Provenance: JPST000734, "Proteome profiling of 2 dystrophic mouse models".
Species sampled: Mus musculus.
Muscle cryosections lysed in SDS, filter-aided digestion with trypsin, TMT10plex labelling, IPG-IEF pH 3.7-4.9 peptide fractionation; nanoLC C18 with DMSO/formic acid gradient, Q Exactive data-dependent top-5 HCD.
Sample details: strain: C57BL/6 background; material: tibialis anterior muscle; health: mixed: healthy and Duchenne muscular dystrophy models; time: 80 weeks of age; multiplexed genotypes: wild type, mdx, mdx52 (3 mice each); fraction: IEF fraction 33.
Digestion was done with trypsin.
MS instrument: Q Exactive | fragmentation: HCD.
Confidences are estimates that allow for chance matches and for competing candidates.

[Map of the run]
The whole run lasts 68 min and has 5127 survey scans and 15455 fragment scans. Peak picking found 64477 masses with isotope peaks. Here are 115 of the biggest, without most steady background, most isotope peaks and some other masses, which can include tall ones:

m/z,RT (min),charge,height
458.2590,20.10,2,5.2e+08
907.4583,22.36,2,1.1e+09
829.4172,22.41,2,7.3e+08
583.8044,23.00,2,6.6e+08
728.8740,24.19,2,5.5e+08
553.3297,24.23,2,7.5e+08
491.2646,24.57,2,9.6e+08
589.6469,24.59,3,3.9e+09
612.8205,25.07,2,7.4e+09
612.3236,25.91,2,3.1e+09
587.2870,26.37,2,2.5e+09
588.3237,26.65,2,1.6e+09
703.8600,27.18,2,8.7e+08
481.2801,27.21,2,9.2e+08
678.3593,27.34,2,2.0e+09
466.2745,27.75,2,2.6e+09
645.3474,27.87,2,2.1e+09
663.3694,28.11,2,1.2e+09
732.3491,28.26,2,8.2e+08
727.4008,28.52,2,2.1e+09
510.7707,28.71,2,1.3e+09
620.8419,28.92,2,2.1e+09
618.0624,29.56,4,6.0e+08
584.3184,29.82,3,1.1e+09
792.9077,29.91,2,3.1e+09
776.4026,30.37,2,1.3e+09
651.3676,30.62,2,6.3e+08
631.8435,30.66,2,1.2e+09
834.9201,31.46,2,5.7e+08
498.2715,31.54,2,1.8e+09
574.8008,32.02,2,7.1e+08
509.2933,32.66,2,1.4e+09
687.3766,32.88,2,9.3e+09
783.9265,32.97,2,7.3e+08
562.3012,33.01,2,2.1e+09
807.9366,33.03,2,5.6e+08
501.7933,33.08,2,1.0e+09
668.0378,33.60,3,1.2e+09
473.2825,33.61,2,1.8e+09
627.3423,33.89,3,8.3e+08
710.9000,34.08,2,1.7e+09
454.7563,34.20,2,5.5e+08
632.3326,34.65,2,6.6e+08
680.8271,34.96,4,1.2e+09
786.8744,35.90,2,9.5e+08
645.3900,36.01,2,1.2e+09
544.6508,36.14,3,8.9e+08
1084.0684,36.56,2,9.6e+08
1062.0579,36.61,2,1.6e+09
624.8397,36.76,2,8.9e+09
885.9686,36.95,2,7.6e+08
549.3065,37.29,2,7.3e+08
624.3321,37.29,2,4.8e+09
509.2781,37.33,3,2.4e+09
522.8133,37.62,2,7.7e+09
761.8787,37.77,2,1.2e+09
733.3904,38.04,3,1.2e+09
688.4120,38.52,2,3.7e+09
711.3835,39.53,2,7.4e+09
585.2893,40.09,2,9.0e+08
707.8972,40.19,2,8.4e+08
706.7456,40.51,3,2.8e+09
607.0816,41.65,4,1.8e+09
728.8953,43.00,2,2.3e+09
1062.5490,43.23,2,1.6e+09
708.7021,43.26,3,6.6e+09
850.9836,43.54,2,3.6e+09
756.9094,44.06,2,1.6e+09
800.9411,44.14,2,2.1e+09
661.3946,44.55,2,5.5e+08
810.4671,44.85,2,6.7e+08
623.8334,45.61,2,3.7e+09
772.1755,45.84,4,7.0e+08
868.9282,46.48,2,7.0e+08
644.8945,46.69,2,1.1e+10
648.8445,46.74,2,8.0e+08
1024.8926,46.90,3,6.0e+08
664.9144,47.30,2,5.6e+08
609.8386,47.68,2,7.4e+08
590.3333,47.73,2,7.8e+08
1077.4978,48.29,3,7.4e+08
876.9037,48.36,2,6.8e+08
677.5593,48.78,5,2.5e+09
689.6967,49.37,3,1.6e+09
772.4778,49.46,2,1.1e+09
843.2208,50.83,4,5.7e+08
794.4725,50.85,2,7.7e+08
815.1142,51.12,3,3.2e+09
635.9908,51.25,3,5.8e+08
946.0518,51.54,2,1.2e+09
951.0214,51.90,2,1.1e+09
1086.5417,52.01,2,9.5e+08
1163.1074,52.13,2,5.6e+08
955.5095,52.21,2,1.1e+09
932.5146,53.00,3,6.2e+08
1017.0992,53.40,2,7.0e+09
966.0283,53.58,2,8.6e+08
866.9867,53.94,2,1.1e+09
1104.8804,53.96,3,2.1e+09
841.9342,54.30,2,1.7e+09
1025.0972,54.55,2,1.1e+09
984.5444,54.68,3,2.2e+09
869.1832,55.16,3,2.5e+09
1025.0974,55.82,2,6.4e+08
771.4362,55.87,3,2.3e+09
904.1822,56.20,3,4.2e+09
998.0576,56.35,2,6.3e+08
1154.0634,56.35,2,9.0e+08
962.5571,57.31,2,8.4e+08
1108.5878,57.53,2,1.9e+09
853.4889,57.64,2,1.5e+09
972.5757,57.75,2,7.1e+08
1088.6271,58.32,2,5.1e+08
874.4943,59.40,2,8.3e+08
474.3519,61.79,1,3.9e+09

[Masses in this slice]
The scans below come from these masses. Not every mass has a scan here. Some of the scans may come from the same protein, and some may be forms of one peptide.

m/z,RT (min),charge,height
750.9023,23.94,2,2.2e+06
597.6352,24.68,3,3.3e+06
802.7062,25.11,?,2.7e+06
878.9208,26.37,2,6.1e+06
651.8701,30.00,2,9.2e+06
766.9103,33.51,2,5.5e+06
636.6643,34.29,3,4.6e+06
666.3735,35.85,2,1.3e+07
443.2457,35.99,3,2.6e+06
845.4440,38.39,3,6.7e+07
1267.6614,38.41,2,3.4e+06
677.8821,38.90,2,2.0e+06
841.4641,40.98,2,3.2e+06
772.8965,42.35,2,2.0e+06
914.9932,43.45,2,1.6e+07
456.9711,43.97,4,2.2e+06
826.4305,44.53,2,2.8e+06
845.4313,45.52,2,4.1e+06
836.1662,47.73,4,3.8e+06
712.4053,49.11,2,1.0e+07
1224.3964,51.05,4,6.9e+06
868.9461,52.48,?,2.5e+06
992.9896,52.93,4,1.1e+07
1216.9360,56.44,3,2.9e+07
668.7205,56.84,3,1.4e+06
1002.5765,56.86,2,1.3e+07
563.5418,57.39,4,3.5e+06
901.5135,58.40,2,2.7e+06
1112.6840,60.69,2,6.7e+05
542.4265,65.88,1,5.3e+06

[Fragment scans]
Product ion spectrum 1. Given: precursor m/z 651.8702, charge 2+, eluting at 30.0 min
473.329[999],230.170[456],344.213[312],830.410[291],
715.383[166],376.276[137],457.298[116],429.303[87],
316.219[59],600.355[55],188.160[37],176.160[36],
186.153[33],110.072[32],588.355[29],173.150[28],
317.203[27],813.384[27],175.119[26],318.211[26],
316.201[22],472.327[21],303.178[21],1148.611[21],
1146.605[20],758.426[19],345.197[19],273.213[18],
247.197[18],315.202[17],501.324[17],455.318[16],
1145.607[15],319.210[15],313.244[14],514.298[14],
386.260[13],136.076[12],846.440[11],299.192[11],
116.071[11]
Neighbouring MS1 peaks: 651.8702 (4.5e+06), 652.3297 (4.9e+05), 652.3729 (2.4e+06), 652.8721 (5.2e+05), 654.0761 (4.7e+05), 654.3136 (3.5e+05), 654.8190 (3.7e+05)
Leading candidate: [+229.1629]-NIE[+14.0157]DDPK[+229.1629]
Probability correct: 0.90
Protein: Nebulin (Neb, A0A571BF58)
Explained peaks: 230.170 (whole tag); 316.219 (a1); 344.213 (b1); 376.276 (y1); 429.303 (a2); 455.318 (y2-18); 457.298 (b2); 473.329 (y2); 588.355 (y3); 600.355 (b3); 715.383 (b4); 813.384 (b5-17); 830.410 (b5); 846.440 (y5)

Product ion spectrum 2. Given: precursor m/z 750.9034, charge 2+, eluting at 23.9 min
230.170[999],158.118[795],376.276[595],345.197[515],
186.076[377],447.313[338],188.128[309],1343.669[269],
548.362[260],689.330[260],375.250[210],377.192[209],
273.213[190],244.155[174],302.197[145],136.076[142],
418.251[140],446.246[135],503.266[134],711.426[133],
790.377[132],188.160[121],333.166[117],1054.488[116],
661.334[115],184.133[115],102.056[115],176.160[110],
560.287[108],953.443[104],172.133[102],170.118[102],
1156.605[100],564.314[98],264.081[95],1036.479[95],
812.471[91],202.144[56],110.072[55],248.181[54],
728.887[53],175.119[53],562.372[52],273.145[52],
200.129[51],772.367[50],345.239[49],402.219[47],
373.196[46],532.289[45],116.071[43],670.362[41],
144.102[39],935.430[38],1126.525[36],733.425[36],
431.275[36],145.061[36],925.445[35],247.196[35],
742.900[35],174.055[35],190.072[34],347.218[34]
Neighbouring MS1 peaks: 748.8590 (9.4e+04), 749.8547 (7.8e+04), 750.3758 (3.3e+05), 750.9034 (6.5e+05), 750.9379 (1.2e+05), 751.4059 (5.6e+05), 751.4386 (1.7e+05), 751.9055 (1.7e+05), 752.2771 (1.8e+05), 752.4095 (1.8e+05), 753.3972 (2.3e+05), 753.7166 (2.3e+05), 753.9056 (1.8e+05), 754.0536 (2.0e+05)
Leading candidate: [+229.1629]-DTGGETYTAK[+229.1629]
Probability correct: 0.99
Protein: Collagen alpha-5(VI) chain (Col6a5, A6H584)
Explained peaks: 102.056 (imm(E)); 136.076 (imm(Y)); 230.170 (whole tag); 345.197 (b1); 376.276 (y1); 418.251 (a2); 446.246 (b2); 447.313 (y2); 503.266 (b3); 532.289 (a4); 548.362 (y3); 560.287 (b4); 661.334 (a5); 689.330 (b5); 711.426 (y4); 772.367 (b6-18); 790.377 (b6); 812.471 (y5); 925.445 (a7); 935.430 (b7-18); 953.443 (b7); 1036.479 (b8-18); 1054.488 (b8); 1156.605 (y9)

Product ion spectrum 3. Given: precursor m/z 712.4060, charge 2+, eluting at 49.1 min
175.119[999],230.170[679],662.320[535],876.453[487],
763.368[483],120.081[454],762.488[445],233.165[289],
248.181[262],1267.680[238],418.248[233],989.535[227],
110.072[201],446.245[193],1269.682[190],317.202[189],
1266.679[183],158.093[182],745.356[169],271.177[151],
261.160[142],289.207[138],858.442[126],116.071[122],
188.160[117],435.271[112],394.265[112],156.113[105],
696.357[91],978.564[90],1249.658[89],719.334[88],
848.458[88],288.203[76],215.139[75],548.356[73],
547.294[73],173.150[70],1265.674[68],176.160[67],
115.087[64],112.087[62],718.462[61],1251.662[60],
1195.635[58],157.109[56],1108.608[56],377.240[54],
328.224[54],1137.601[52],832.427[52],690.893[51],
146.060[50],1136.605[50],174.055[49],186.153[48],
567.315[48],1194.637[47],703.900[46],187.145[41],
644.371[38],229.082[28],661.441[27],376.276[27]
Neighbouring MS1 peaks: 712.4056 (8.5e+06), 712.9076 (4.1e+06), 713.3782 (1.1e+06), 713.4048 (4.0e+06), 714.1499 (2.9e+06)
Leading candidate: [+229.1629]-SETDTIIFIR
Probability correct: 0.99
Protein: Myosin-binding protein C, slow-type (Mybpc1, Q6P6L5)
Explained peaks: 112.087 (imm(R-17)); 120.081 (imm(F)); 157.109 (y1-18); 158.093 (y1-17); 175.119 (y1); 187.145 (internal TI-28); 215.139 (internal TI); 230.170 (whole tag); 233.165 (internal IF-28); 261.160 (internal IF); 271.177 (y2-17); 288.203 (y2); 289.207 (a1); 317.202 (b1); 328.224 (internal TII); 418.248 (a2); 435.271 (y3); 446.245 (b2); 547.294 (b3); 548.356 (y4); 661.441 (y5); 662.320 (b4); 745.356 (b5-18); 762.488 (y6); 763.368 (b5); 848.458 (a6); 858.442 (b6-18); 876.453 (b6); 978.564 (y8); 989.535 (b7); 1108.608 (a8); 1136.605 (b8); 1137.601 (b8 isotope)

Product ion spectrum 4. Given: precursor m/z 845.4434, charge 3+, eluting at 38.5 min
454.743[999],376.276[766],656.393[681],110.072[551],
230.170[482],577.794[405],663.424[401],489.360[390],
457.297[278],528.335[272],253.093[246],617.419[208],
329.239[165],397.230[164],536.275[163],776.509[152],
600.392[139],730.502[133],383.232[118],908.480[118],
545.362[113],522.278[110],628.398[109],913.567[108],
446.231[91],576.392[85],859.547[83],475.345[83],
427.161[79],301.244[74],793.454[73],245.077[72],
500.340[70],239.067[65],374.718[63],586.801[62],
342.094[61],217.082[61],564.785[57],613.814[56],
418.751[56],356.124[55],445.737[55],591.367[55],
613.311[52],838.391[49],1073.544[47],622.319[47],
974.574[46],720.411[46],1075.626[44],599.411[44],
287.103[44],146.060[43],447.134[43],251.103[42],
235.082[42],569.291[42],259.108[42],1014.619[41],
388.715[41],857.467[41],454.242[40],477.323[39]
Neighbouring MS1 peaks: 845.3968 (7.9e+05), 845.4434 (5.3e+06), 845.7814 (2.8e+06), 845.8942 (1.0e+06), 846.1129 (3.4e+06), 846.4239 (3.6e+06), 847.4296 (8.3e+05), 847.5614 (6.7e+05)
Leading candidate: [+229.1629]-VQAQHDYTATDTDELQLK[+229.1629]
Probability correct: 0.99
Protein: Myc box-dependent-interacting protein 1 (Bin1, O08539)
Explained peaks: 110.072 (imm(H)); 217.082 (internal TD); 230.170 (whole tag); 245.077 (internal DE); 253.093 (internal HD); 301.244 (a1); 329.239 (b1); 376.276 (y1); 388.715 (b5-17^2); 397.230 (b5^2); 445.737 (b6-18^2); 446.231 (b6-17^2); 454.743 (b6^2); 457.297 (b2); 489.360 (y2); 500.340 (a3); 528.335 (b3); 536.275 (b7^2); 577.794 (b8-18^2); 586.801 (b8^2); 599.411 (y3-18); 600.392 (y3-17); 613.311 (b9-18^2); 613.814 (b9-18^2 isotope); 617.419 (y3); 622.319 (b9^2); 628.398 (a4); 656.393 (b4); 730.502 (y4); 793.454 (b5); 838.391 (b13^2); 859.547 (y5); 908.480 (b6); 974.574 (y6); 1075.626 (y7)

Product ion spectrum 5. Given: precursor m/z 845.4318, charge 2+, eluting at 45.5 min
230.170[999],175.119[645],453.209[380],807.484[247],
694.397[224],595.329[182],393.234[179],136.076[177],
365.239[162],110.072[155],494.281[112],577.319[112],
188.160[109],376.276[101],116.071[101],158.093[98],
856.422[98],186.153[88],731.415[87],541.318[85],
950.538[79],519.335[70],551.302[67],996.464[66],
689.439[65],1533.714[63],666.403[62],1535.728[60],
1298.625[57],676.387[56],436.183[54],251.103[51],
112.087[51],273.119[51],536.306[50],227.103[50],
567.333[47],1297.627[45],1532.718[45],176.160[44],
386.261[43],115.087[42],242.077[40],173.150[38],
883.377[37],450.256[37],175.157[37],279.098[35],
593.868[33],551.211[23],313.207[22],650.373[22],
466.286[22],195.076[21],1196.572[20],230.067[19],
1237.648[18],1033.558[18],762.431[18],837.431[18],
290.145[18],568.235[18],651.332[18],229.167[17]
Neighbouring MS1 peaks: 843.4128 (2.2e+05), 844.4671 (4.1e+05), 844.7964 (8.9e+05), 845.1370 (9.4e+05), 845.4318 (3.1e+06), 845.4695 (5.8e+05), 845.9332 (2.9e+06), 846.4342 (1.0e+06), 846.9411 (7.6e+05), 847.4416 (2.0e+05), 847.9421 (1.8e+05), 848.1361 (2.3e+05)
Leading candidate: [+229.1629]-YTTVLE[+14.0157]TADYDR
Probability correct: 0.90
Protein: Nebulin (Neb, A0A571BF58)
Explained peaks: 112.087 (imm(R-17)); 136.076 (imm(Y)); 158.093 (y1-17); 175.119 (y1); 230.170 (whole tag); 251.103 (internal DY-28); 273.119 (y2-17); 279.098 (internal DY); 290.145 (y2); 365.239 (a1); 393.234 (b1); 436.183 (y3-17); 453.209 (y3); 466.286 (a2); 494.281 (b2); 551.211 (y4-17); 567.333 (a3); 568.235 (y4); 577.319 (b3-18); 595.329 (b3); 666.403 (a4); 676.387 (b4-18); 694.397 (b4); 807.484 (b5); 883.377 (y7); 950.538 (b6); 996.464 (y8); 1196.572 (y10); 1237.648 (b9); 1297.627 (y11); 1298.625 (y11 isotope)

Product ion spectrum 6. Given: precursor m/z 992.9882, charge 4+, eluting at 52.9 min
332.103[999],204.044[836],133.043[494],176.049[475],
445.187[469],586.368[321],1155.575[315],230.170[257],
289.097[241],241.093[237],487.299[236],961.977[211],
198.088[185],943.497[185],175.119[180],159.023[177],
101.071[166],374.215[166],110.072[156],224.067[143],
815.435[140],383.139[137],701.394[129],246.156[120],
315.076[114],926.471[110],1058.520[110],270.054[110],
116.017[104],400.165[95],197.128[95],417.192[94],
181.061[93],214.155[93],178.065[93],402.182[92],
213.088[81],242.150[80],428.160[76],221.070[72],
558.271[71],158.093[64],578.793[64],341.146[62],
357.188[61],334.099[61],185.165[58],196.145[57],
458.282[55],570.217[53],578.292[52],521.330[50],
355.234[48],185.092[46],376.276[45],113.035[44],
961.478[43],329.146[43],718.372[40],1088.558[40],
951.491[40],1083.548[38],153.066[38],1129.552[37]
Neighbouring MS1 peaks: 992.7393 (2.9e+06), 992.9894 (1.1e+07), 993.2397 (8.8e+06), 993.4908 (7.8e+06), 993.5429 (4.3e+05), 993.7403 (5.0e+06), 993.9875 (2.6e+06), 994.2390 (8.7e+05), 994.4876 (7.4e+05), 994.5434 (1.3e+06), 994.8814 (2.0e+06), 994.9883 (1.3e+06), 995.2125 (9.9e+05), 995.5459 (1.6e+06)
Leading candidate: [+229.1629]-C[+57.0215]QTLVSDVDYK[+100.0160]HPLHEWTC[+57.0215]LPDQNDVIQAR isolated at M+2
Probability correct: 0.40
Protein: Nebulin (Neb, A0A571BF58), if the peptide is right
Explained peaks: 101.071 (imm(Q)); 110.072 (imm(H)); 133.043 (imm(C(cam))); 158.093 (y1-17); 175.119 (y1); 230.170 (whole tag); 246.156 (y2); 329.146 (internal NDV); 341.146 (internal PDQ); 357.188 (y3-17); 374.215 (y3); 487.299 (y4); 570.217 (internal PDQND); 578.292 (y10^2); 578.793 (y10^2 isotope); 586.368 (y5); 701.394 (y6); 815.435 (y7); 926.471 (y8-17); 943.497 (y8); 1058.520 (y9); 1155.575 (y10)

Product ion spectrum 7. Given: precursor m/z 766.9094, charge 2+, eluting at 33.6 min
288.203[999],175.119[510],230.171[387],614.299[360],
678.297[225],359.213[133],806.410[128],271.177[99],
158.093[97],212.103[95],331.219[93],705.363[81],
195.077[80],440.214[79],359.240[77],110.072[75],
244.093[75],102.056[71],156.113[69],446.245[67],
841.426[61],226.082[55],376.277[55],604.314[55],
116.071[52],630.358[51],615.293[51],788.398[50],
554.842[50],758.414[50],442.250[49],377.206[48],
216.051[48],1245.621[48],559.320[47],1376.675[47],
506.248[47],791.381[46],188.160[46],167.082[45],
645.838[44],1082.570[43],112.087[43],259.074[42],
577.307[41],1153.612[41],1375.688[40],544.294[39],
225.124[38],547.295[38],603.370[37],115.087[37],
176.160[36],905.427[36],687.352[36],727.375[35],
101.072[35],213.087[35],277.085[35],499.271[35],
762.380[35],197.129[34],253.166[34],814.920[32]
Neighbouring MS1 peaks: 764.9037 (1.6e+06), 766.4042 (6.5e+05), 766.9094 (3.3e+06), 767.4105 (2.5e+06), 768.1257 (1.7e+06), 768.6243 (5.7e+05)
Leading candidate: [+229.1629]-ESTGTTPNIDIR
Probability correct: 0.99
Protein: Myosin-binding protein C, slow-type (Mybpc1, Q6P6L5)
Explained peaks: 102.056 (imm(E)); 112.087 (imm(R-17)); 158.093 (y1-17); 175.119 (y1); 212.103 (internal PN); 230.171 (whole tag); 271.177 (y2-17); 288.203 (y2); 331.219 (a1); 359.213 (b1); 440.214 (internal PNID); 446.245 (b2); 544.294 (y10^2); 547.295 (b3); 604.314 (b4); 630.358 (y5); 687.352 (b5-18); 705.363 (b5); 788.398 (b6-18); 806.410 (b6); 1245.621 (b10)

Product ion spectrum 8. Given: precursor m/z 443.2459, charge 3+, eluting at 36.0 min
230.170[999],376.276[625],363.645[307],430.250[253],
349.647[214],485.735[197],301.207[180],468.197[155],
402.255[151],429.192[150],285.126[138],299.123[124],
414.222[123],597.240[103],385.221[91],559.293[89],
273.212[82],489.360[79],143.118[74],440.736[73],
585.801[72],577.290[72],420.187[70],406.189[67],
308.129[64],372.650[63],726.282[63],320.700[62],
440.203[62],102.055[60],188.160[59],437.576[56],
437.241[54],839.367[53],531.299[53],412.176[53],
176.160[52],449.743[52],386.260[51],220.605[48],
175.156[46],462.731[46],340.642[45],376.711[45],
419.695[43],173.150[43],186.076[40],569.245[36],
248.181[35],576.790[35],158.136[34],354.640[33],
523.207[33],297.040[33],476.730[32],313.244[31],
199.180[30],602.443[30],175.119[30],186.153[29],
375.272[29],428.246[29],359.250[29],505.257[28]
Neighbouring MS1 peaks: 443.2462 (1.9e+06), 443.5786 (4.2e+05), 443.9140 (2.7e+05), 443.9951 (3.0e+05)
Leading candidate: [+229.1629]-AEEELIK[+229.1629] and a calcium ion in place of two protons (+37.947 Da), position not fixed by the fragments
Probability correct: 0.90
Protein: Myc box-dependent-interacting protein 1 (Bin1, O08539) (or a close relative)
Explained peaks: 102.055 (imm(E)); 230.170 (whole tag); 273.212 (a1); 301.207 (b1); 359.250 (y1-17); 376.276 (y1); 402.255 (a2); 430.250 (b2); 437.241 (p-18^3); 437.576 (p-18^3 isotope); 440.736 (y5-18^2); 449.743 (y5^2); 489.360 (y2); 505.257 (y6-18^2); 523.207 (internal E[+37.9469]ELI); 569.245 (a3); 597.240 (b3); 602.443 (y3); 726.282 (b4); 839.367 (b5)

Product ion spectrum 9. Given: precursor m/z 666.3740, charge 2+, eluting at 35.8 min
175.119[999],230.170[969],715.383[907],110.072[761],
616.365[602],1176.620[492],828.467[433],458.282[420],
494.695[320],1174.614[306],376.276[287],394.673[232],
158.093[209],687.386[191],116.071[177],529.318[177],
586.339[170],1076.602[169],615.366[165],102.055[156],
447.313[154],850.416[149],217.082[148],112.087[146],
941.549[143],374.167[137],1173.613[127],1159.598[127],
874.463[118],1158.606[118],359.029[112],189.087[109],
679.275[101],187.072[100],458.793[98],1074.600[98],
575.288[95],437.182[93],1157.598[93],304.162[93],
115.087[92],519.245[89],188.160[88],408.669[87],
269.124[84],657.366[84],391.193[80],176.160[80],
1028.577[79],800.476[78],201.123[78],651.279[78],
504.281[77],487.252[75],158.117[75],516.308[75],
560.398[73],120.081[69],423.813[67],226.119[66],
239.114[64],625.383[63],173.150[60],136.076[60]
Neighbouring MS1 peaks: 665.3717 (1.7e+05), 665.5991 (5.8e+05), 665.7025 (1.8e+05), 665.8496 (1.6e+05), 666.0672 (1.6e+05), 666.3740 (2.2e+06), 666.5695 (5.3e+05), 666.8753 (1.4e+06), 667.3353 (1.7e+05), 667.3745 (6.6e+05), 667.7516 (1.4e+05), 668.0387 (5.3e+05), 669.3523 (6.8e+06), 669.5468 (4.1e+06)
Leading candidate: [+229.1629]-K[+100.0160]AGEILSER
Probability correct: 0.90
Protein: Nebulin (Neb, A0A571BF58)
Explained peaks: 102.055 (imm(E)); 112.087 (imm(R-17)); 158.093 (y1-17); 175.119 (y1); 230.170 (whole tag); 304.162 (y2); 374.167 (y3-17); 391.193 (y3); 458.282 (b1); 487.252 (y4-17); 504.281 (y4); 529.318 (b2); 586.339 (b3); 657.366 (p-18^2); 687.386 (a4); 715.383 (b4); 800.476 (a5); 828.467 (b5); 874.463 (y8); 941.549 (b6); 1028.577 (b7)

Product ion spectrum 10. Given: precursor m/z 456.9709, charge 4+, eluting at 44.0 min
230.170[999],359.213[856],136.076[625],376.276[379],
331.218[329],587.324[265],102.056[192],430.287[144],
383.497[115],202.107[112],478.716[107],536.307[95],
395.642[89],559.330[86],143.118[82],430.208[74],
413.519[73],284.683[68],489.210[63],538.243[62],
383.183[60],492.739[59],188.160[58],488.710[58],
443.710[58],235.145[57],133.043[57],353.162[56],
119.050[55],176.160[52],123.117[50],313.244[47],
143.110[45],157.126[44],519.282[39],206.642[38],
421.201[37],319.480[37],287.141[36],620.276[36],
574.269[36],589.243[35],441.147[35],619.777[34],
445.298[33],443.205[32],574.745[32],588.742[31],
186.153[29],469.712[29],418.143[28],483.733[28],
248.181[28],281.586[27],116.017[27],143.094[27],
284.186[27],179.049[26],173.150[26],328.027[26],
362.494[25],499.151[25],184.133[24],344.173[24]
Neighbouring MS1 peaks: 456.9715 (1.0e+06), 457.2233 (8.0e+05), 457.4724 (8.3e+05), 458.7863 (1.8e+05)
Leading candidate: [+229.1629]-EVEYVC[+57.0215]ELC[+57.0215]K[+229.1629], carrying a calcium ion in place of two protons (+37.947 Da) at an undetermined site
Probability correct: 0.90
Protein: LIM and cysteine-rich domains protein 1 (Lmcd1, Q8VEE1)
Explained peaks: 102.056 (imm(E)); 133.043 (imm(C(cam))); 136.076 (imm(Y)); 230.170 (whole tag); 328.027 (internal C[+57.0215]E[+37.9469]); 331.218 (a1); 359.213 (b1); 376.276 (y1); 430.287 (a2); 488.710 (y5^2); 489.210 (y5^2 isotope); 519.282 (y2-17); 536.307 (y2); 538.243 (y6^2); 559.330 (a3); 587.324 (b3); 619.777 (y7^2); 620.276 (y7^2 isotope)

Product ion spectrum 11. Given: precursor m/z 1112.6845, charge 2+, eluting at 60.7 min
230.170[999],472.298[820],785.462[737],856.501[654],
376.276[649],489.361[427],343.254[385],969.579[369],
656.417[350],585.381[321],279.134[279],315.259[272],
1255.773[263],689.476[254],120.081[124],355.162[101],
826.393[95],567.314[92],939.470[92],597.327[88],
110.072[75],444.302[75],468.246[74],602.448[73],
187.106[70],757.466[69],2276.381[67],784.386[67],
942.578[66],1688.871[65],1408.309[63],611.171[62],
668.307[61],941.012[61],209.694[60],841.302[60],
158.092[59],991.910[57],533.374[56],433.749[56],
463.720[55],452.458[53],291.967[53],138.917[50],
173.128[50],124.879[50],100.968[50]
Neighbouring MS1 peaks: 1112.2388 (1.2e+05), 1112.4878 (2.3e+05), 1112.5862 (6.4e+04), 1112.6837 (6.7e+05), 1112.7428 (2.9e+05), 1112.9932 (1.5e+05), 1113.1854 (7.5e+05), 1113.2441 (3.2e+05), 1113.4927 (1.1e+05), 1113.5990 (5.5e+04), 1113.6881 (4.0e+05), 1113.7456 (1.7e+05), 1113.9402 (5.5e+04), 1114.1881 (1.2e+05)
Leading candidate: [+229.1629]-IEIAEAIPAEGLVSILK[+229.1629]
Probability correct: 0.99
Protein: Consortin (Cnst, Q8CBC4)
Explained peaks: 187.106 (internal VS); 230.170 (whole tag); 315.259 (a1); 343.254 (b1); 355.162 (internal PAEG); 376.276 (y1); 444.302 (a2); 468.246 (internal PAEGL); 472.298 (b2); 489.361 (y2); 567.314 (internal PAEGLV); 585.381 (b3); 602.448 (y3); 656.417 (b4); 689.476 (y4); 757.466 (a5); 785.462 (b5); 856.501 (b6); 969.579 (b7); 1255.773 (y10)

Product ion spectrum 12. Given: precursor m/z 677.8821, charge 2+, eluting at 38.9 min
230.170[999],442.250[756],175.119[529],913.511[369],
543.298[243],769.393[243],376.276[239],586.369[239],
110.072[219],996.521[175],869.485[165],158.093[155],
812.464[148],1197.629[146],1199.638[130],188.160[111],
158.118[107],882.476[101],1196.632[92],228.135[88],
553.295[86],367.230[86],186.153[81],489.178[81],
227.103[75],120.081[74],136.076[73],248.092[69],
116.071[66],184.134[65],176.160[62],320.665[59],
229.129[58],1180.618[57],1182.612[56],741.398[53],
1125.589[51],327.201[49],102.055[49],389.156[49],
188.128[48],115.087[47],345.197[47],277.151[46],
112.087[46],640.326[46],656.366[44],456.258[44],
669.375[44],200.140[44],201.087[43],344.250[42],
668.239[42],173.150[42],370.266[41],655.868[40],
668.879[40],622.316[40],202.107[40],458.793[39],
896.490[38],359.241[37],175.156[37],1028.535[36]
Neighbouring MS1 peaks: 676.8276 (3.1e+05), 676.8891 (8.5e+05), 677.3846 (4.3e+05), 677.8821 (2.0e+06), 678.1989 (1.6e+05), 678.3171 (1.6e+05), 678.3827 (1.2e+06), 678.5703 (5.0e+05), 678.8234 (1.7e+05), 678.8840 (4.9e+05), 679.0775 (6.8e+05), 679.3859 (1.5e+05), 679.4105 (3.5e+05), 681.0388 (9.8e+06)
Leading candidate: [+229.1629]-PDTPEINLAR
Probability correct: 0.99
Protein: Nebulin (Neb, A0A571BF58)
Explained peaks: 102.055 (imm(E)); 112.087 (imm(R-17)); 158.093 (y1-17); 175.119 (y1); 200.140 (internal IN-28); 227.103 (internal PE); 228.135 (internal IN); 229.129 (y2-17); 230.170 (whole tag); 359.241 (y3); 442.250 (b2); 456.258 (y4-17); 543.298 (b3); 586.369 (y5); 668.879 (p-18^2); 669.375 (p-18^2 isotope); 741.398 (a5); 769.393 (b5); 812.464 (y7); 882.476 (b6); 896.490 (y8-17); 913.511 (y8); 996.521 (b7); 1028.535 (y9)

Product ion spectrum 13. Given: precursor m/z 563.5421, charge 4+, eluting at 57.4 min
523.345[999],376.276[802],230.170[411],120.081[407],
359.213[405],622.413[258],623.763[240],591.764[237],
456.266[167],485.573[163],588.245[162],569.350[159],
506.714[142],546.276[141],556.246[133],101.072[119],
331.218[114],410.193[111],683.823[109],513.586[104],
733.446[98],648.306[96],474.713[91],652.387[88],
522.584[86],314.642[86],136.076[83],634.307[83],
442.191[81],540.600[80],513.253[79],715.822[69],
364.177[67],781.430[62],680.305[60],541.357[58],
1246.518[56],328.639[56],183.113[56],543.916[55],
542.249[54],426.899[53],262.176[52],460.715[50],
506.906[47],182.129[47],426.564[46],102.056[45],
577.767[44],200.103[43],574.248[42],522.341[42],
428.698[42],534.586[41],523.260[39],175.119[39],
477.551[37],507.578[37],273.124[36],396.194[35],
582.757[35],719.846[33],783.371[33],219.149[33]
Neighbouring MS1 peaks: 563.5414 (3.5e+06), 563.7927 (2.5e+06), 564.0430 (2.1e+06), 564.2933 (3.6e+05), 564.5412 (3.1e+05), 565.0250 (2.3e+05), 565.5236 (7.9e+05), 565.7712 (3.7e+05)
Leading candidate: [+229.1629]-EPLM[+15.9949]EEYAIAAQVFK[+229.1629] plus a calcium ion in place of two protons (+37.947 Da), site not determined
Probability correct: 0.90
Protein: AMP deaminase 1 (Ampd1, Q3V1D3)
Explained peaks: 101.072 (imm(Q)); 102.056 (imm(E)); 120.081 (imm(F)); 136.076 (imm(Y)); 200.103 (internal AQ); 230.170 (whole tag); 262.176 (y2^2); 331.218 (a1); 359.213 (b1); 376.276 (y1); 456.266 (b2); 523.345 (y2); 541.357 (a3); 569.350 (b3); 622.413 (y3); 652.387 (b4-64); 733.446 (y4-17); 1246.518 (b8)

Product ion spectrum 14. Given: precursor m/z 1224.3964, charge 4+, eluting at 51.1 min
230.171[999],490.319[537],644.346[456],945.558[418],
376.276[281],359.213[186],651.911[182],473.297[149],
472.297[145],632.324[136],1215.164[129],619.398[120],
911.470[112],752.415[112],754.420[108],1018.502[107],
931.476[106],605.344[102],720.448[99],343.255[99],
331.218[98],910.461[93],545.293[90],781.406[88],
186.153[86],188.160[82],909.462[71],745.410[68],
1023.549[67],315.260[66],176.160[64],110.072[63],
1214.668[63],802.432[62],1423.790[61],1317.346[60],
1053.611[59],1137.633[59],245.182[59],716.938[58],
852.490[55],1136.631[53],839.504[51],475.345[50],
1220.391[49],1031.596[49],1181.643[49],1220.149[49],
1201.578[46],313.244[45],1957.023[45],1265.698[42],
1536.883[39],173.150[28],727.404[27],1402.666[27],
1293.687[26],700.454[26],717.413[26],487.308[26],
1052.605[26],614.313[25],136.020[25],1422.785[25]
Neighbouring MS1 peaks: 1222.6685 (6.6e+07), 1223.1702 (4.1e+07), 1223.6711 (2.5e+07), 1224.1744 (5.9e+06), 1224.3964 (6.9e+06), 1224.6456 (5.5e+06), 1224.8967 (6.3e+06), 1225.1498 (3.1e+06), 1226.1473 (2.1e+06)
Leading candidate: [+229.1629]-EWSLGESPAGGEEQDK[+229.1629]QN[+0.9840]ANSQLSTLFVEK[+229.1629]PQTGSVK[+229.1629] isolated at M+1
Probability correct: 0.55
Other possibilities: [+229.1629]-EWSLGESPAGGEEQ[+0.9840]DK[+229.1629]QNANSQLSTLFVEK[+229.1629]PQTGSVK[+229.1629] isolated at M+1 [0.10]; [+229.1629]-EWSLGESPAGGEEQDK[+229.1629]Q[+0.9840]NANSQLSTLFVEK[+229.1629]PQTGSVK[+229.1629] isolated at M+1 [0.10]; [+229.1629]-EWSLGESPAGGEEQDK[+229.1629]QNAN[+0.9840]SQLSTLFVEK[+229.1629]PQTGSVK[+229.1629] isolated at M+1 [0.05]
Protein: Myosin-binding protein C, slow-type (Mybpc1, Q6P6L5)
Explained peaks for the leading candidate: 230.171 (whole tag); 331.218 (a1); 359.213 (b1); 376.276 (y1); 475.345 (y2); 545.293 (b2); 614.313 (b3-18); 619.398 (y4); 632.324 (b3); 651.911 (y8^2); 717.413 (a4); 720.448 (y5); 727.404 (b4-18); 745.410 (b4); 802.432 (b5); 839.504 (y11^2); 931.476 (b6); 945.558 (y7); 1018.502 (b7); 1031.596 (y22^3); 1201.578 (b18^2)

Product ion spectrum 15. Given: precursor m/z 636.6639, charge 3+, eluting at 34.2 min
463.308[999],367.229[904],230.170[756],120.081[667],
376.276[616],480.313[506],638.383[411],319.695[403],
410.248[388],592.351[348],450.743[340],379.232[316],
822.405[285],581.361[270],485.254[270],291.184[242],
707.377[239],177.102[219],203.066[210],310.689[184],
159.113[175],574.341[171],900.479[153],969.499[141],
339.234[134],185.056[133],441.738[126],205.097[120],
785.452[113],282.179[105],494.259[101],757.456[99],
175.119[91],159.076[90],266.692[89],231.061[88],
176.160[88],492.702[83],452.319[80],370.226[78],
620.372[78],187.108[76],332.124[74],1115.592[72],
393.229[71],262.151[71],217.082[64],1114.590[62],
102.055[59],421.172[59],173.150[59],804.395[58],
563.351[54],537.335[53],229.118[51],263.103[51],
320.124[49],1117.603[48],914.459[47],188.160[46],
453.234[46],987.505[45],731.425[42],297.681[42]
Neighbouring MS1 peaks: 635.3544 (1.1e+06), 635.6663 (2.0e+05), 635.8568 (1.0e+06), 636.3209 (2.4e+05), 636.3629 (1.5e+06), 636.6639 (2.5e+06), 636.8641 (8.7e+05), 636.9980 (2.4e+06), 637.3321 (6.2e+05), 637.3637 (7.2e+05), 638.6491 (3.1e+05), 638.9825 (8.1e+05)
Leading candidate: [+229.1629]-HITGFDSVDDESK[+229.1629]
Probability correct: 0.99
Protein: AMP deaminase 1 (Ampd1, Q3V1D3)
Explained peaks: 102.055 (imm(E)); 120.081 (imm(F)); 159.076 (internal TG); 159.113 (internal SV-28); 177.102 (internal GF-28); 185.056 (internal DS-18); 187.108 (internal SV); 203.066 (internal DS); 205.097 (internal GF); 217.082 (internal ES); 230.170 (whole tag); 231.061 (internal DD); 263.103 (internal FD); 282.179 (b3-18^2); 291.184 (b3^2); 310.689 (b4-18^2); 319.695 (b4^2); 320.124 (internal GFD); 339.234 (a1); 367.229 (b1); 376.276 (y1); 393.229 (b5^2); 421.172 (internal TGFD); 441.738 (b6-18^2); 450.743 (b6^2); 452.319 (a2); 463.308 (y2); 480.313 (b2); 485.254 (b7-18^2); 494.259 (b7^2); 563.351 (b3-18); 574.341 (y3-18); 581.361 (b3); 592.351 (y3); 620.372 (b4-18); 638.383 (b4); 707.377 (y4); 757.456 (a5); 785.452 (b5); 804.395 (y5-18); 822.405 (y5); 900.479 (b6); 969.499 (b7-18); 987.505 (b7)

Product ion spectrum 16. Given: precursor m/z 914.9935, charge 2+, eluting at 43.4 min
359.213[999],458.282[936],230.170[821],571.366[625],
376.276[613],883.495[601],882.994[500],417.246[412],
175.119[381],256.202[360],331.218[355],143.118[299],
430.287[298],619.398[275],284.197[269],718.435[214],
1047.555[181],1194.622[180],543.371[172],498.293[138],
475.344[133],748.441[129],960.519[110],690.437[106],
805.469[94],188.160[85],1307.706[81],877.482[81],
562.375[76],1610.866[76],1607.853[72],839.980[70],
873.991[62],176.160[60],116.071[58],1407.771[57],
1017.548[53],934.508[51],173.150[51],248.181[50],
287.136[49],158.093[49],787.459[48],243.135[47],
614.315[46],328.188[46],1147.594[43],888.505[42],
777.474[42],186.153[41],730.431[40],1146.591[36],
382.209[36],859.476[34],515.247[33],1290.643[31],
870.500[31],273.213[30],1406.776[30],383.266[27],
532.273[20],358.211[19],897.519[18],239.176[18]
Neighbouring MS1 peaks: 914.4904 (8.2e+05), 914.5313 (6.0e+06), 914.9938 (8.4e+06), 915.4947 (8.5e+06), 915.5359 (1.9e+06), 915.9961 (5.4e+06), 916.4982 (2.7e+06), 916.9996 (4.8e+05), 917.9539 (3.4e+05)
Leading candidate: [+229.1629]-EVIFSM[+15.9949]EEGSVK[+229.1629]
Probability correct: 0.99
Protein: Echinoderm microtubule-associated protein-like 2 (Eml2, Q7TNG5)
Explained peaks: 230.170 (whole tag); 331.218 (a1); 359.213 (b1); 376.276 (y1); 430.287 (a2); 458.282 (b2); 475.344 (y2); 543.371 (a3); 562.375 (y3); 571.366 (b3); 619.398 (y4); 690.437 (a4); 718.435 (b4); 730.431 (y5-18); 748.441 (y5); 777.474 (a5); 787.459 (b5-18); 805.469 (b5); 859.476 (y6-18); 877.482 (y6); 882.994 (p-64^2); 883.495 (p-64^2 isotope); 888.505 (b6-64); 960.519 (y7-64); 1017.548 (b7-64); 1047.555 (y8-64); 1146.591 (b8-64); 1147.594 (b8-64 isotope); 1194.622 (y9-64); 1290.643 (b10-64); 1307.706 (y10-64); 1406.776 (y11-64)

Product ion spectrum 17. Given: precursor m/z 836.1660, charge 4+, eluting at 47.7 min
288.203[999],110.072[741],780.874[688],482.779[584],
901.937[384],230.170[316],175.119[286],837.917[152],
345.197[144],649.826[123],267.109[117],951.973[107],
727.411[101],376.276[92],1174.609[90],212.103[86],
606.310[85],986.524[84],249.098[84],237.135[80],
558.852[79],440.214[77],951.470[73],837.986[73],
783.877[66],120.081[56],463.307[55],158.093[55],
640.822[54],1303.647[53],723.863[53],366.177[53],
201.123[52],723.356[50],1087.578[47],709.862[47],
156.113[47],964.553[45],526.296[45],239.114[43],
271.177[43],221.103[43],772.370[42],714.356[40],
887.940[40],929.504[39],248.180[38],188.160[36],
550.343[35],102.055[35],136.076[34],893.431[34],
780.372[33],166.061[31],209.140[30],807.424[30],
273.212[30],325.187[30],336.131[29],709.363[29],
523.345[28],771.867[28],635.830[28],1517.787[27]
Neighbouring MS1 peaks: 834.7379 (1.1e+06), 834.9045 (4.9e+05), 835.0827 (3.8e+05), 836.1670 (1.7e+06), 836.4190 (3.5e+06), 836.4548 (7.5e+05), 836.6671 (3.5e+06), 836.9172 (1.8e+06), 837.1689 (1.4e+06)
Leading candidate: [+229.1629]-DK[+229.1629]FDSC[+57.0215]SFDLEVHESTGTTPNIDIR
Probability correct: 0.99
Protein: Myosin-binding protein C, slow-type (Mybpc1, Q6P6L5)
Explained peaks: 102.055 (imm(E)); 110.072 (imm(H)); 120.081 (imm(F)); 158.093 (y1-17); 175.119 (y1); 209.140 (internal VH-28); 212.103 (internal PN); 230.170 (whole tag); 237.135 (internal VH); 239.114 (internal HE-28); 249.098 (internal HE-18); 267.109 (internal HE); 271.177 (y2-17); 288.203 (y2); 325.187 (internal PNI); 345.197 (b1); 366.177 (internal EVH); 440.214 (internal PNID); 482.779 (b4^2); 526.296 (b5^2); 606.310 (b6^2); 640.822 (b7-18^2); 649.826 (b7^2); 714.356 (b8-18^2); 723.356 (b8^2); 723.863 (b8^2 isotope); 727.411 (y6); 771.867 (b9-18^2); 772.370 (b9-18^2 isotope); 780.874 (b9^2); 893.431 (b11-17^2); 901.937 (b11^2); 929.504 (y8); 951.470 (b12^2); 951.973 (b12^2 isotope); 964.553 (b4); 986.524 (y9); 1087.578 (y10); 1174.609 (y11); 1303.647 (y12)

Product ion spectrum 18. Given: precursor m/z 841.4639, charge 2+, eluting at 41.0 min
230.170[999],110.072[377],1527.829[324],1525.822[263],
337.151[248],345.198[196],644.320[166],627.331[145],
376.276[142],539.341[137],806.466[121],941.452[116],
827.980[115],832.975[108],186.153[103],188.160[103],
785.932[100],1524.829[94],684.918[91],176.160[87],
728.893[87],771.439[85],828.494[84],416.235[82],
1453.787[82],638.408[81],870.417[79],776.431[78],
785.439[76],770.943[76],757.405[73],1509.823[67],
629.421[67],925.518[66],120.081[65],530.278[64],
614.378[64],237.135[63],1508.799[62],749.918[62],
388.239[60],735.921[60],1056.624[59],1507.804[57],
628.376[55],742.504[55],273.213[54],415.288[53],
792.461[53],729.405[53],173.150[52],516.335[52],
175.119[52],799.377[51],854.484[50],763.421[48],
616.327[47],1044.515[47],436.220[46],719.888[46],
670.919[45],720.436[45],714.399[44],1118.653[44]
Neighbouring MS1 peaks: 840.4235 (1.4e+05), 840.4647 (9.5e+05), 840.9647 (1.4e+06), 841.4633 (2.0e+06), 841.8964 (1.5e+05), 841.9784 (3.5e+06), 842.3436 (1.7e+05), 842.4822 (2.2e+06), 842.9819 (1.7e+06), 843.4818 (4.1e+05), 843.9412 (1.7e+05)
Leading candidate: [+229.1629]-DANNLASEVK[+229.1629]Y
Probability correct: 0.99
Protein: Nebulin (Neb, A0A571BF58)
Explained peaks: 230.170 (whole tag); 345.198 (b1); 388.239 (a2); 416.235 (b2); 530.278 (b3); 539.341 (y2); 616.327 (a4); 638.408 (y3); 644.320 (b4); 729.405 (a5); 757.405 (b5); 854.484 (y5); 925.518 (y6); 1044.515 (b8)

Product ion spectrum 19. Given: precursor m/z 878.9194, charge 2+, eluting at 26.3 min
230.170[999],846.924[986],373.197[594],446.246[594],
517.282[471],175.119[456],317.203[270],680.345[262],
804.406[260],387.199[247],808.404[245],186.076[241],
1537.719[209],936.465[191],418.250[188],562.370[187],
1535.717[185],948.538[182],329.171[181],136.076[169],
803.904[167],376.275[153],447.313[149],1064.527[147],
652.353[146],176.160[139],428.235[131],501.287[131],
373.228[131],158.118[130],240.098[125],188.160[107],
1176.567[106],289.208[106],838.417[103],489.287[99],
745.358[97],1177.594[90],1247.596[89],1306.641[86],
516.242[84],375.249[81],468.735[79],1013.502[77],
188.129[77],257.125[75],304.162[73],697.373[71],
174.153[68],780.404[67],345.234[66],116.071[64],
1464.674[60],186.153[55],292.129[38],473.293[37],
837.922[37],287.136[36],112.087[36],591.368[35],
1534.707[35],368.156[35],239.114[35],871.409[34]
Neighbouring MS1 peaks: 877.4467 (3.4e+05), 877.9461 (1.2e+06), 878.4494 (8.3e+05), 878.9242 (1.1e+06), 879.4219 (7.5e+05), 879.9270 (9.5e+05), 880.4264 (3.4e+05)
Leading candidate: [+229.1629]-SEAYQQQIEM[+15.9949]ER
Probability correct: 0.90
Protein: Dystonin (Dst, Q91ZU6)
Explained peaks: 112.087 (imm(R-17)); 136.076 (imm(Y)); 175.119 (y1); 230.170 (whole tag); 287.136 (y2-17); 289.208 (a1); 304.162 (y2); 317.203 (b1); 387.199 (y3-64); 418.250 (a2); 428.235 (b2-18); 446.246 (b2); 489.287 (a3); 516.242 (y4-64); 517.282 (b3); 652.353 (a4); 680.345 (b4); 808.404 (b5); 846.924 (p-64^2); 936.465 (b6); 1013.502 (y8-64); 1064.527 (b7); 1176.567 (y9-64); 1247.596 (y10-64); 1306.641 (b9)

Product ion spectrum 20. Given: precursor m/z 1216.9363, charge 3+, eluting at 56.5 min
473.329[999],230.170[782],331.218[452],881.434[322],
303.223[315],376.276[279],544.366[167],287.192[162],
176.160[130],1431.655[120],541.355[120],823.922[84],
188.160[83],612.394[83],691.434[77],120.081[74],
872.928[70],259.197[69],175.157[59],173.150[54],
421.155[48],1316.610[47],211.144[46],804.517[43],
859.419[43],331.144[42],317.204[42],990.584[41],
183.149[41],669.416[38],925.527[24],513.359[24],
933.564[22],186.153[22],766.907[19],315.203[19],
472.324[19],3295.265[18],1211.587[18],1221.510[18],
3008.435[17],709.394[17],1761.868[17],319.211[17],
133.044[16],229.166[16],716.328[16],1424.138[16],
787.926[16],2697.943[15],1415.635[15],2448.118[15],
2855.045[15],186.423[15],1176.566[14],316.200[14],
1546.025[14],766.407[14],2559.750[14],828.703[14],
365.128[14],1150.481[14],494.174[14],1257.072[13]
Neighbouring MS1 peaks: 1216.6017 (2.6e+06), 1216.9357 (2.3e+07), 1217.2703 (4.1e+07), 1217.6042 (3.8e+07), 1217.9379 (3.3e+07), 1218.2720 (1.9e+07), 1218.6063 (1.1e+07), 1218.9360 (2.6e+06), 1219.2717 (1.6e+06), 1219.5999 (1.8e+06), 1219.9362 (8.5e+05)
Leading candidate: [+229.1629]-TPLAGQQFTSRDDDPYC[+57.0215]VAC[+57.0215]FGELFAPK[+229.1629]
Probability correct: 0.99
Protein: Four and a half LIM domains protein 3 (Fhl3, Q9R059)
Explained peaks: 120.081 (imm(F)); 133.044 (imm(C(cam))); 183.149 (internal PL-28); 211.144 (internal PL); 230.170 (whole tag); 303.223 (a1); 331.144 (internal C[+57.0215]VA); 331.218 (b1); 365.128 (internal C[+57.0215]FG); 376.276 (y1); 421.155 (internal PYC[+57.0215]); 473.329 (y2); 494.174 (internal C[+57.0215]FGE); 513.359 (a3); 541.355 (b3); 544.366 (y3); 612.394 (b4); 669.416 (b5); 691.434 (y4); 766.407 (b12^2); 766.907 (b12^2 isotope); 804.517 (y5); 823.922 (b13^2); 872.928 (b14-17^2); 881.434 (b14^2); 925.527 (b7); 933.564 (y6); 990.584 (y7); 1176.566 (b19^2); 1761.868 (b14)

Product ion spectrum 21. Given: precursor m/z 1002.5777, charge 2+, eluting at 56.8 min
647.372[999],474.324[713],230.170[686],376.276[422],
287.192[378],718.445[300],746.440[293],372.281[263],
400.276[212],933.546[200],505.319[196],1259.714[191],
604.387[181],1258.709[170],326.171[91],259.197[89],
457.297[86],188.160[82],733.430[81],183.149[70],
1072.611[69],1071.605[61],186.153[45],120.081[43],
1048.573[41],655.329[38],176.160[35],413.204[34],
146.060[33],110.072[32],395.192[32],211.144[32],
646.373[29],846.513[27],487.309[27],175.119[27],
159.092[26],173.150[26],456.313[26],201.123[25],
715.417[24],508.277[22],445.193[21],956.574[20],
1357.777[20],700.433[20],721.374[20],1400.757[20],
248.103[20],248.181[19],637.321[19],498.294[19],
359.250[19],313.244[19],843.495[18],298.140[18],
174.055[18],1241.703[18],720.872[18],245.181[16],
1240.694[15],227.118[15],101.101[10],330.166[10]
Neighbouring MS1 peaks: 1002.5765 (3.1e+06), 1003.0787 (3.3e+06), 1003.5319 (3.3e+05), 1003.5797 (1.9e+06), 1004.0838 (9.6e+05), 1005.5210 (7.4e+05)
Leading candidate: [+229.1629]-GIGW[+3.9949]VPIDSLEVEK[+229.1629]
Probability correct: 0.90
Protein: Nebulin (Neb, A0A571BF58)
Explained peaks: 159.092 (imm(W)); 183.149 (internal PI-28); 201.123 (internal SL); 211.144 (internal PI); 230.170 (whole tag); 248.103 (internal GW[+3.9949]); 259.197 (a1); 287.192 (b1); 326.171 (internal PID); 330.166 (internal SLE); 359.250 (y1-17); 372.281 (a2); 376.276 (y1); 400.276 (b2); 413.204 (internal PIDS); 445.193 (internal DSLE); 457.297 (b3); 487.309 (y2-18); 505.319 (y2); 604.387 (y3); 647.372 (b4); 655.329 (internal PIDSLE); 715.417 (y4-18); 718.445 (a5); 733.430 (y4); 746.440 (b5); 843.495 (b6); 846.513 (y5); 933.546 (y6); 956.574 (b7); 1048.573 (y7); 1071.605 (b8); 1072.611 (b8 isotope); 1240.694 (y9-18); 1241.703 (y9-18 isotope); 1258.709 (y9); 1259.714 (y9 isotope); 1357.777 (y10); 1400.757 (b11)

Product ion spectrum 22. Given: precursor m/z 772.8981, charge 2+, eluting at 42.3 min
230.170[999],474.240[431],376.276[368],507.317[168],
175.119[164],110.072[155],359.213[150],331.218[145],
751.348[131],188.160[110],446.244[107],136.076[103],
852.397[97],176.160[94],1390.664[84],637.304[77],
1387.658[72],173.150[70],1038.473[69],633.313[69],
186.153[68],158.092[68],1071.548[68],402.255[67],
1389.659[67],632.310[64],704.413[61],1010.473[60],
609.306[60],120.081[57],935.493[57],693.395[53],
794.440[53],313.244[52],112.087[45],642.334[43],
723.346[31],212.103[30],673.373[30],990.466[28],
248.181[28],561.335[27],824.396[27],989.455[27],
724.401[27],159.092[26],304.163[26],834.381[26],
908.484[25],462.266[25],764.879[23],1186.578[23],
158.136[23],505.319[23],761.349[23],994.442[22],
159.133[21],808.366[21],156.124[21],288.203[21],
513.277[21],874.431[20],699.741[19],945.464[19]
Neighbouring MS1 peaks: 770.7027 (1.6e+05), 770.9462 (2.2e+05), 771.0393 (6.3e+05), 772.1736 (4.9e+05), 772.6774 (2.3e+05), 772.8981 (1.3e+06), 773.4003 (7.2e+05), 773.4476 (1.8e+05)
Leading candidate: [+229.1629]-EDYNTWMK[+229.1629]
Probability correct: 0.99
Protein: Nebulin (Neb, A0A571BF58)
Explained peaks: 136.076 (imm(Y)); 159.092 (imm(W)); 230.170 (whole tag); 331.218 (a1); 359.213 (b1); 376.276 (y1); 446.244 (a2); 474.240 (b2); 507.317 (y2); 609.306 (a3); 637.304 (b3); 693.395 (y3); 751.348 (b4); 794.440 (y4); 824.396 (a5); 834.381 (b5-18); 852.397 (b5); 908.484 (y5); 1010.473 (a6); 1038.473 (b6); 1071.548 (y6); 1186.578 (y7)

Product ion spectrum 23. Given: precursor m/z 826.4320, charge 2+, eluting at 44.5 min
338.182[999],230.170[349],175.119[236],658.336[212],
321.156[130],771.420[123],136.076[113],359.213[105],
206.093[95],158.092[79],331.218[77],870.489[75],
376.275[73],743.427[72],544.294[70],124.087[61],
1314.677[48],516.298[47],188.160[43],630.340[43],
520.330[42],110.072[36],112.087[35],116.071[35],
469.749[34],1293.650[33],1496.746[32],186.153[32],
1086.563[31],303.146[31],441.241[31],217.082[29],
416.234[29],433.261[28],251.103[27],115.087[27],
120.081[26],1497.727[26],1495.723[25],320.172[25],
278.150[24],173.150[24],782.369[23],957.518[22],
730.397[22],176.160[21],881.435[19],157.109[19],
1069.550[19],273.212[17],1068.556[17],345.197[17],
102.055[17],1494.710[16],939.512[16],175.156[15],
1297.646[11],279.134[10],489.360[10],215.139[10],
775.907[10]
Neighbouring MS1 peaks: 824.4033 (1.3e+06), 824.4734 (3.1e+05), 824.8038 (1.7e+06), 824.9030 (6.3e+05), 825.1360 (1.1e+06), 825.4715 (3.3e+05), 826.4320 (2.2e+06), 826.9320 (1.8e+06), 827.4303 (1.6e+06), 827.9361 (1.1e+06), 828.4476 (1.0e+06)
Leading candidate: not identified

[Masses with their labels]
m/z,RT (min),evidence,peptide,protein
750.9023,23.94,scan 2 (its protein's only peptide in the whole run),[+229.1629]-DTGGETYTAK[+229.1629],Col6a5 (rests on one peptide)
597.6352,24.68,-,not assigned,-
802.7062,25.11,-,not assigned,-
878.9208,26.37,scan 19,[+229.1629]-SEAYQQQIEM[+15.9949]ER,Dst
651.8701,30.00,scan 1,[+229.1629]-NIE[+14.0157]DDPK[+229.1629],Neb
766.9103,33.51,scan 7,[+229.1629]-ESTGTTPNIDIR,Mybpc1
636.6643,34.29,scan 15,[+229.1629]-HITGFDSVDDESK[+229.1629],Ampd1
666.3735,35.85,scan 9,[+229.1629]-K[+100.0160]AGEILSER,Neb
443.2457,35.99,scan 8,[+229.1629]-AEEELIK[+229.1629] + a calcium ion in place of two protons (+37.947 Da) (site open),Bin1 (or a close relative)
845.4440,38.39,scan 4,[+229.1629]-VQAQHDYTATDTDELQLK[+229.1629],Bin1
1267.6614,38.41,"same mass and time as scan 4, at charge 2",[+229.1629]-VQAQHDYTATDTDELQLK[+229.1629],Bin1
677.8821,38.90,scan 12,[+229.1629]-PDTPEINLAR,Neb
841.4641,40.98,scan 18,[+229.1629]-DANNLASEVK[+229.1629]Y,Neb
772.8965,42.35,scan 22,[+229.1629]-EDYNTWMK[+229.1629],Neb
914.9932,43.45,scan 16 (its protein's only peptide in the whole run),[+229.1629]-EVIFSM[+15.9949]EEGSVK[+229.1629],Eml2 (rests on one peptide)
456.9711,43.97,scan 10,"[+229.1629]-EVEYVC[+57.0215]ELC[+57.0215]K[+229.1629], carrying a calcium ion in place of two protons (+37.947 Da) at an undetermined site",Lmcd1
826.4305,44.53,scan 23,not assigned,-
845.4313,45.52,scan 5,[+229.1629]-YTTVLE[+14.0157]TADYDR,Neb
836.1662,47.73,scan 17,[+229.1629]-DK[+229.1629]FDSC[+57.0215]SFDLEVHESTGTTPNIDIR,Mybpc1
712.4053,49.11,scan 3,[+229.1629]-SETDTIIFIR,Mybpc1
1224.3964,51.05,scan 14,[+229.1629]-EWSLGESPAGGEEQDK[+229.1629]QN[+0.9840]ANSQLSTLFVEK[+229.1629]PQTGSVK[+229.1629] isolated at M+1 (uncertain),Mybpc1
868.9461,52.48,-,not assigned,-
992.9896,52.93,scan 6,[+229.1629]-C[+57.0215]QTLVSDVDYK[+100.0160]HPLHEWTC[+57.0215]LPDQNDVIQAR isolated at M+2 (only a guess),"Neb, if the peptide is right"
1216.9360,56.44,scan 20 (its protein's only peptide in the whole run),[+229.1629]-TPLAGQQFTSRDDDPYC[+57.0215]VAC[+57.0215]FGELFAPK[+229.1629],Fhl3 (rests on one peptide)
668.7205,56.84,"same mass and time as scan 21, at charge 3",[+229.1629]-GIGW[+3.9949]VPIDSLEVEK[+229.1629],Neb
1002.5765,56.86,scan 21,[+229.1629]-GIGW[+3.9949]VPIDSLEVEK[+229.1629],Neb
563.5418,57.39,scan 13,[+229.1629]-EPLM[+15.9949]EEYAIAAQVFK[+229.1629] with a calcium ion in place of two protons (+37.947 Da) (unlocalised),Ampd1
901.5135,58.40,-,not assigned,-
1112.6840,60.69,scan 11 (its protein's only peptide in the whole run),[+229.1629]-IEIAEAIPAEGLVSILK[+229.1629],Cnst (rests on one peptide)
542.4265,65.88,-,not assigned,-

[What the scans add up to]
- Scans 1, 5, 9, 12, 18, 21 and 22: 7 peptides of Nebulin (Neb, A0A571BF58). These scans cover residues 1189-1196, 1685-1698, 1701-1709, 3291-3297, 4677-4686, 5404-5415 and 6581-6591 of its 7523 residues. Scan 6 may belong here too.
- Scans 3, 7, 14 and 17: 4 peptides of Myosin-binding protein C, slow-type (Mybpc1, Q6P6L5). These scans cover residues 35-71, 149-173 and 873-882 of its 1124 residues.
- Scans 4 and 8: 2 peptides of Myc box-dependent-interacting protein 1 (Bin1, O08539). These scans cover residues 205-211 and 520-537 of its 588 residues. 1 of the peptides could also come from a close relative.
- Scans 13 and 15: 2 peptides of AMP deaminase 1 (Ampd1, Q3V1D3). These scans cover residues 503-515 and 657-671 of its 745 residues.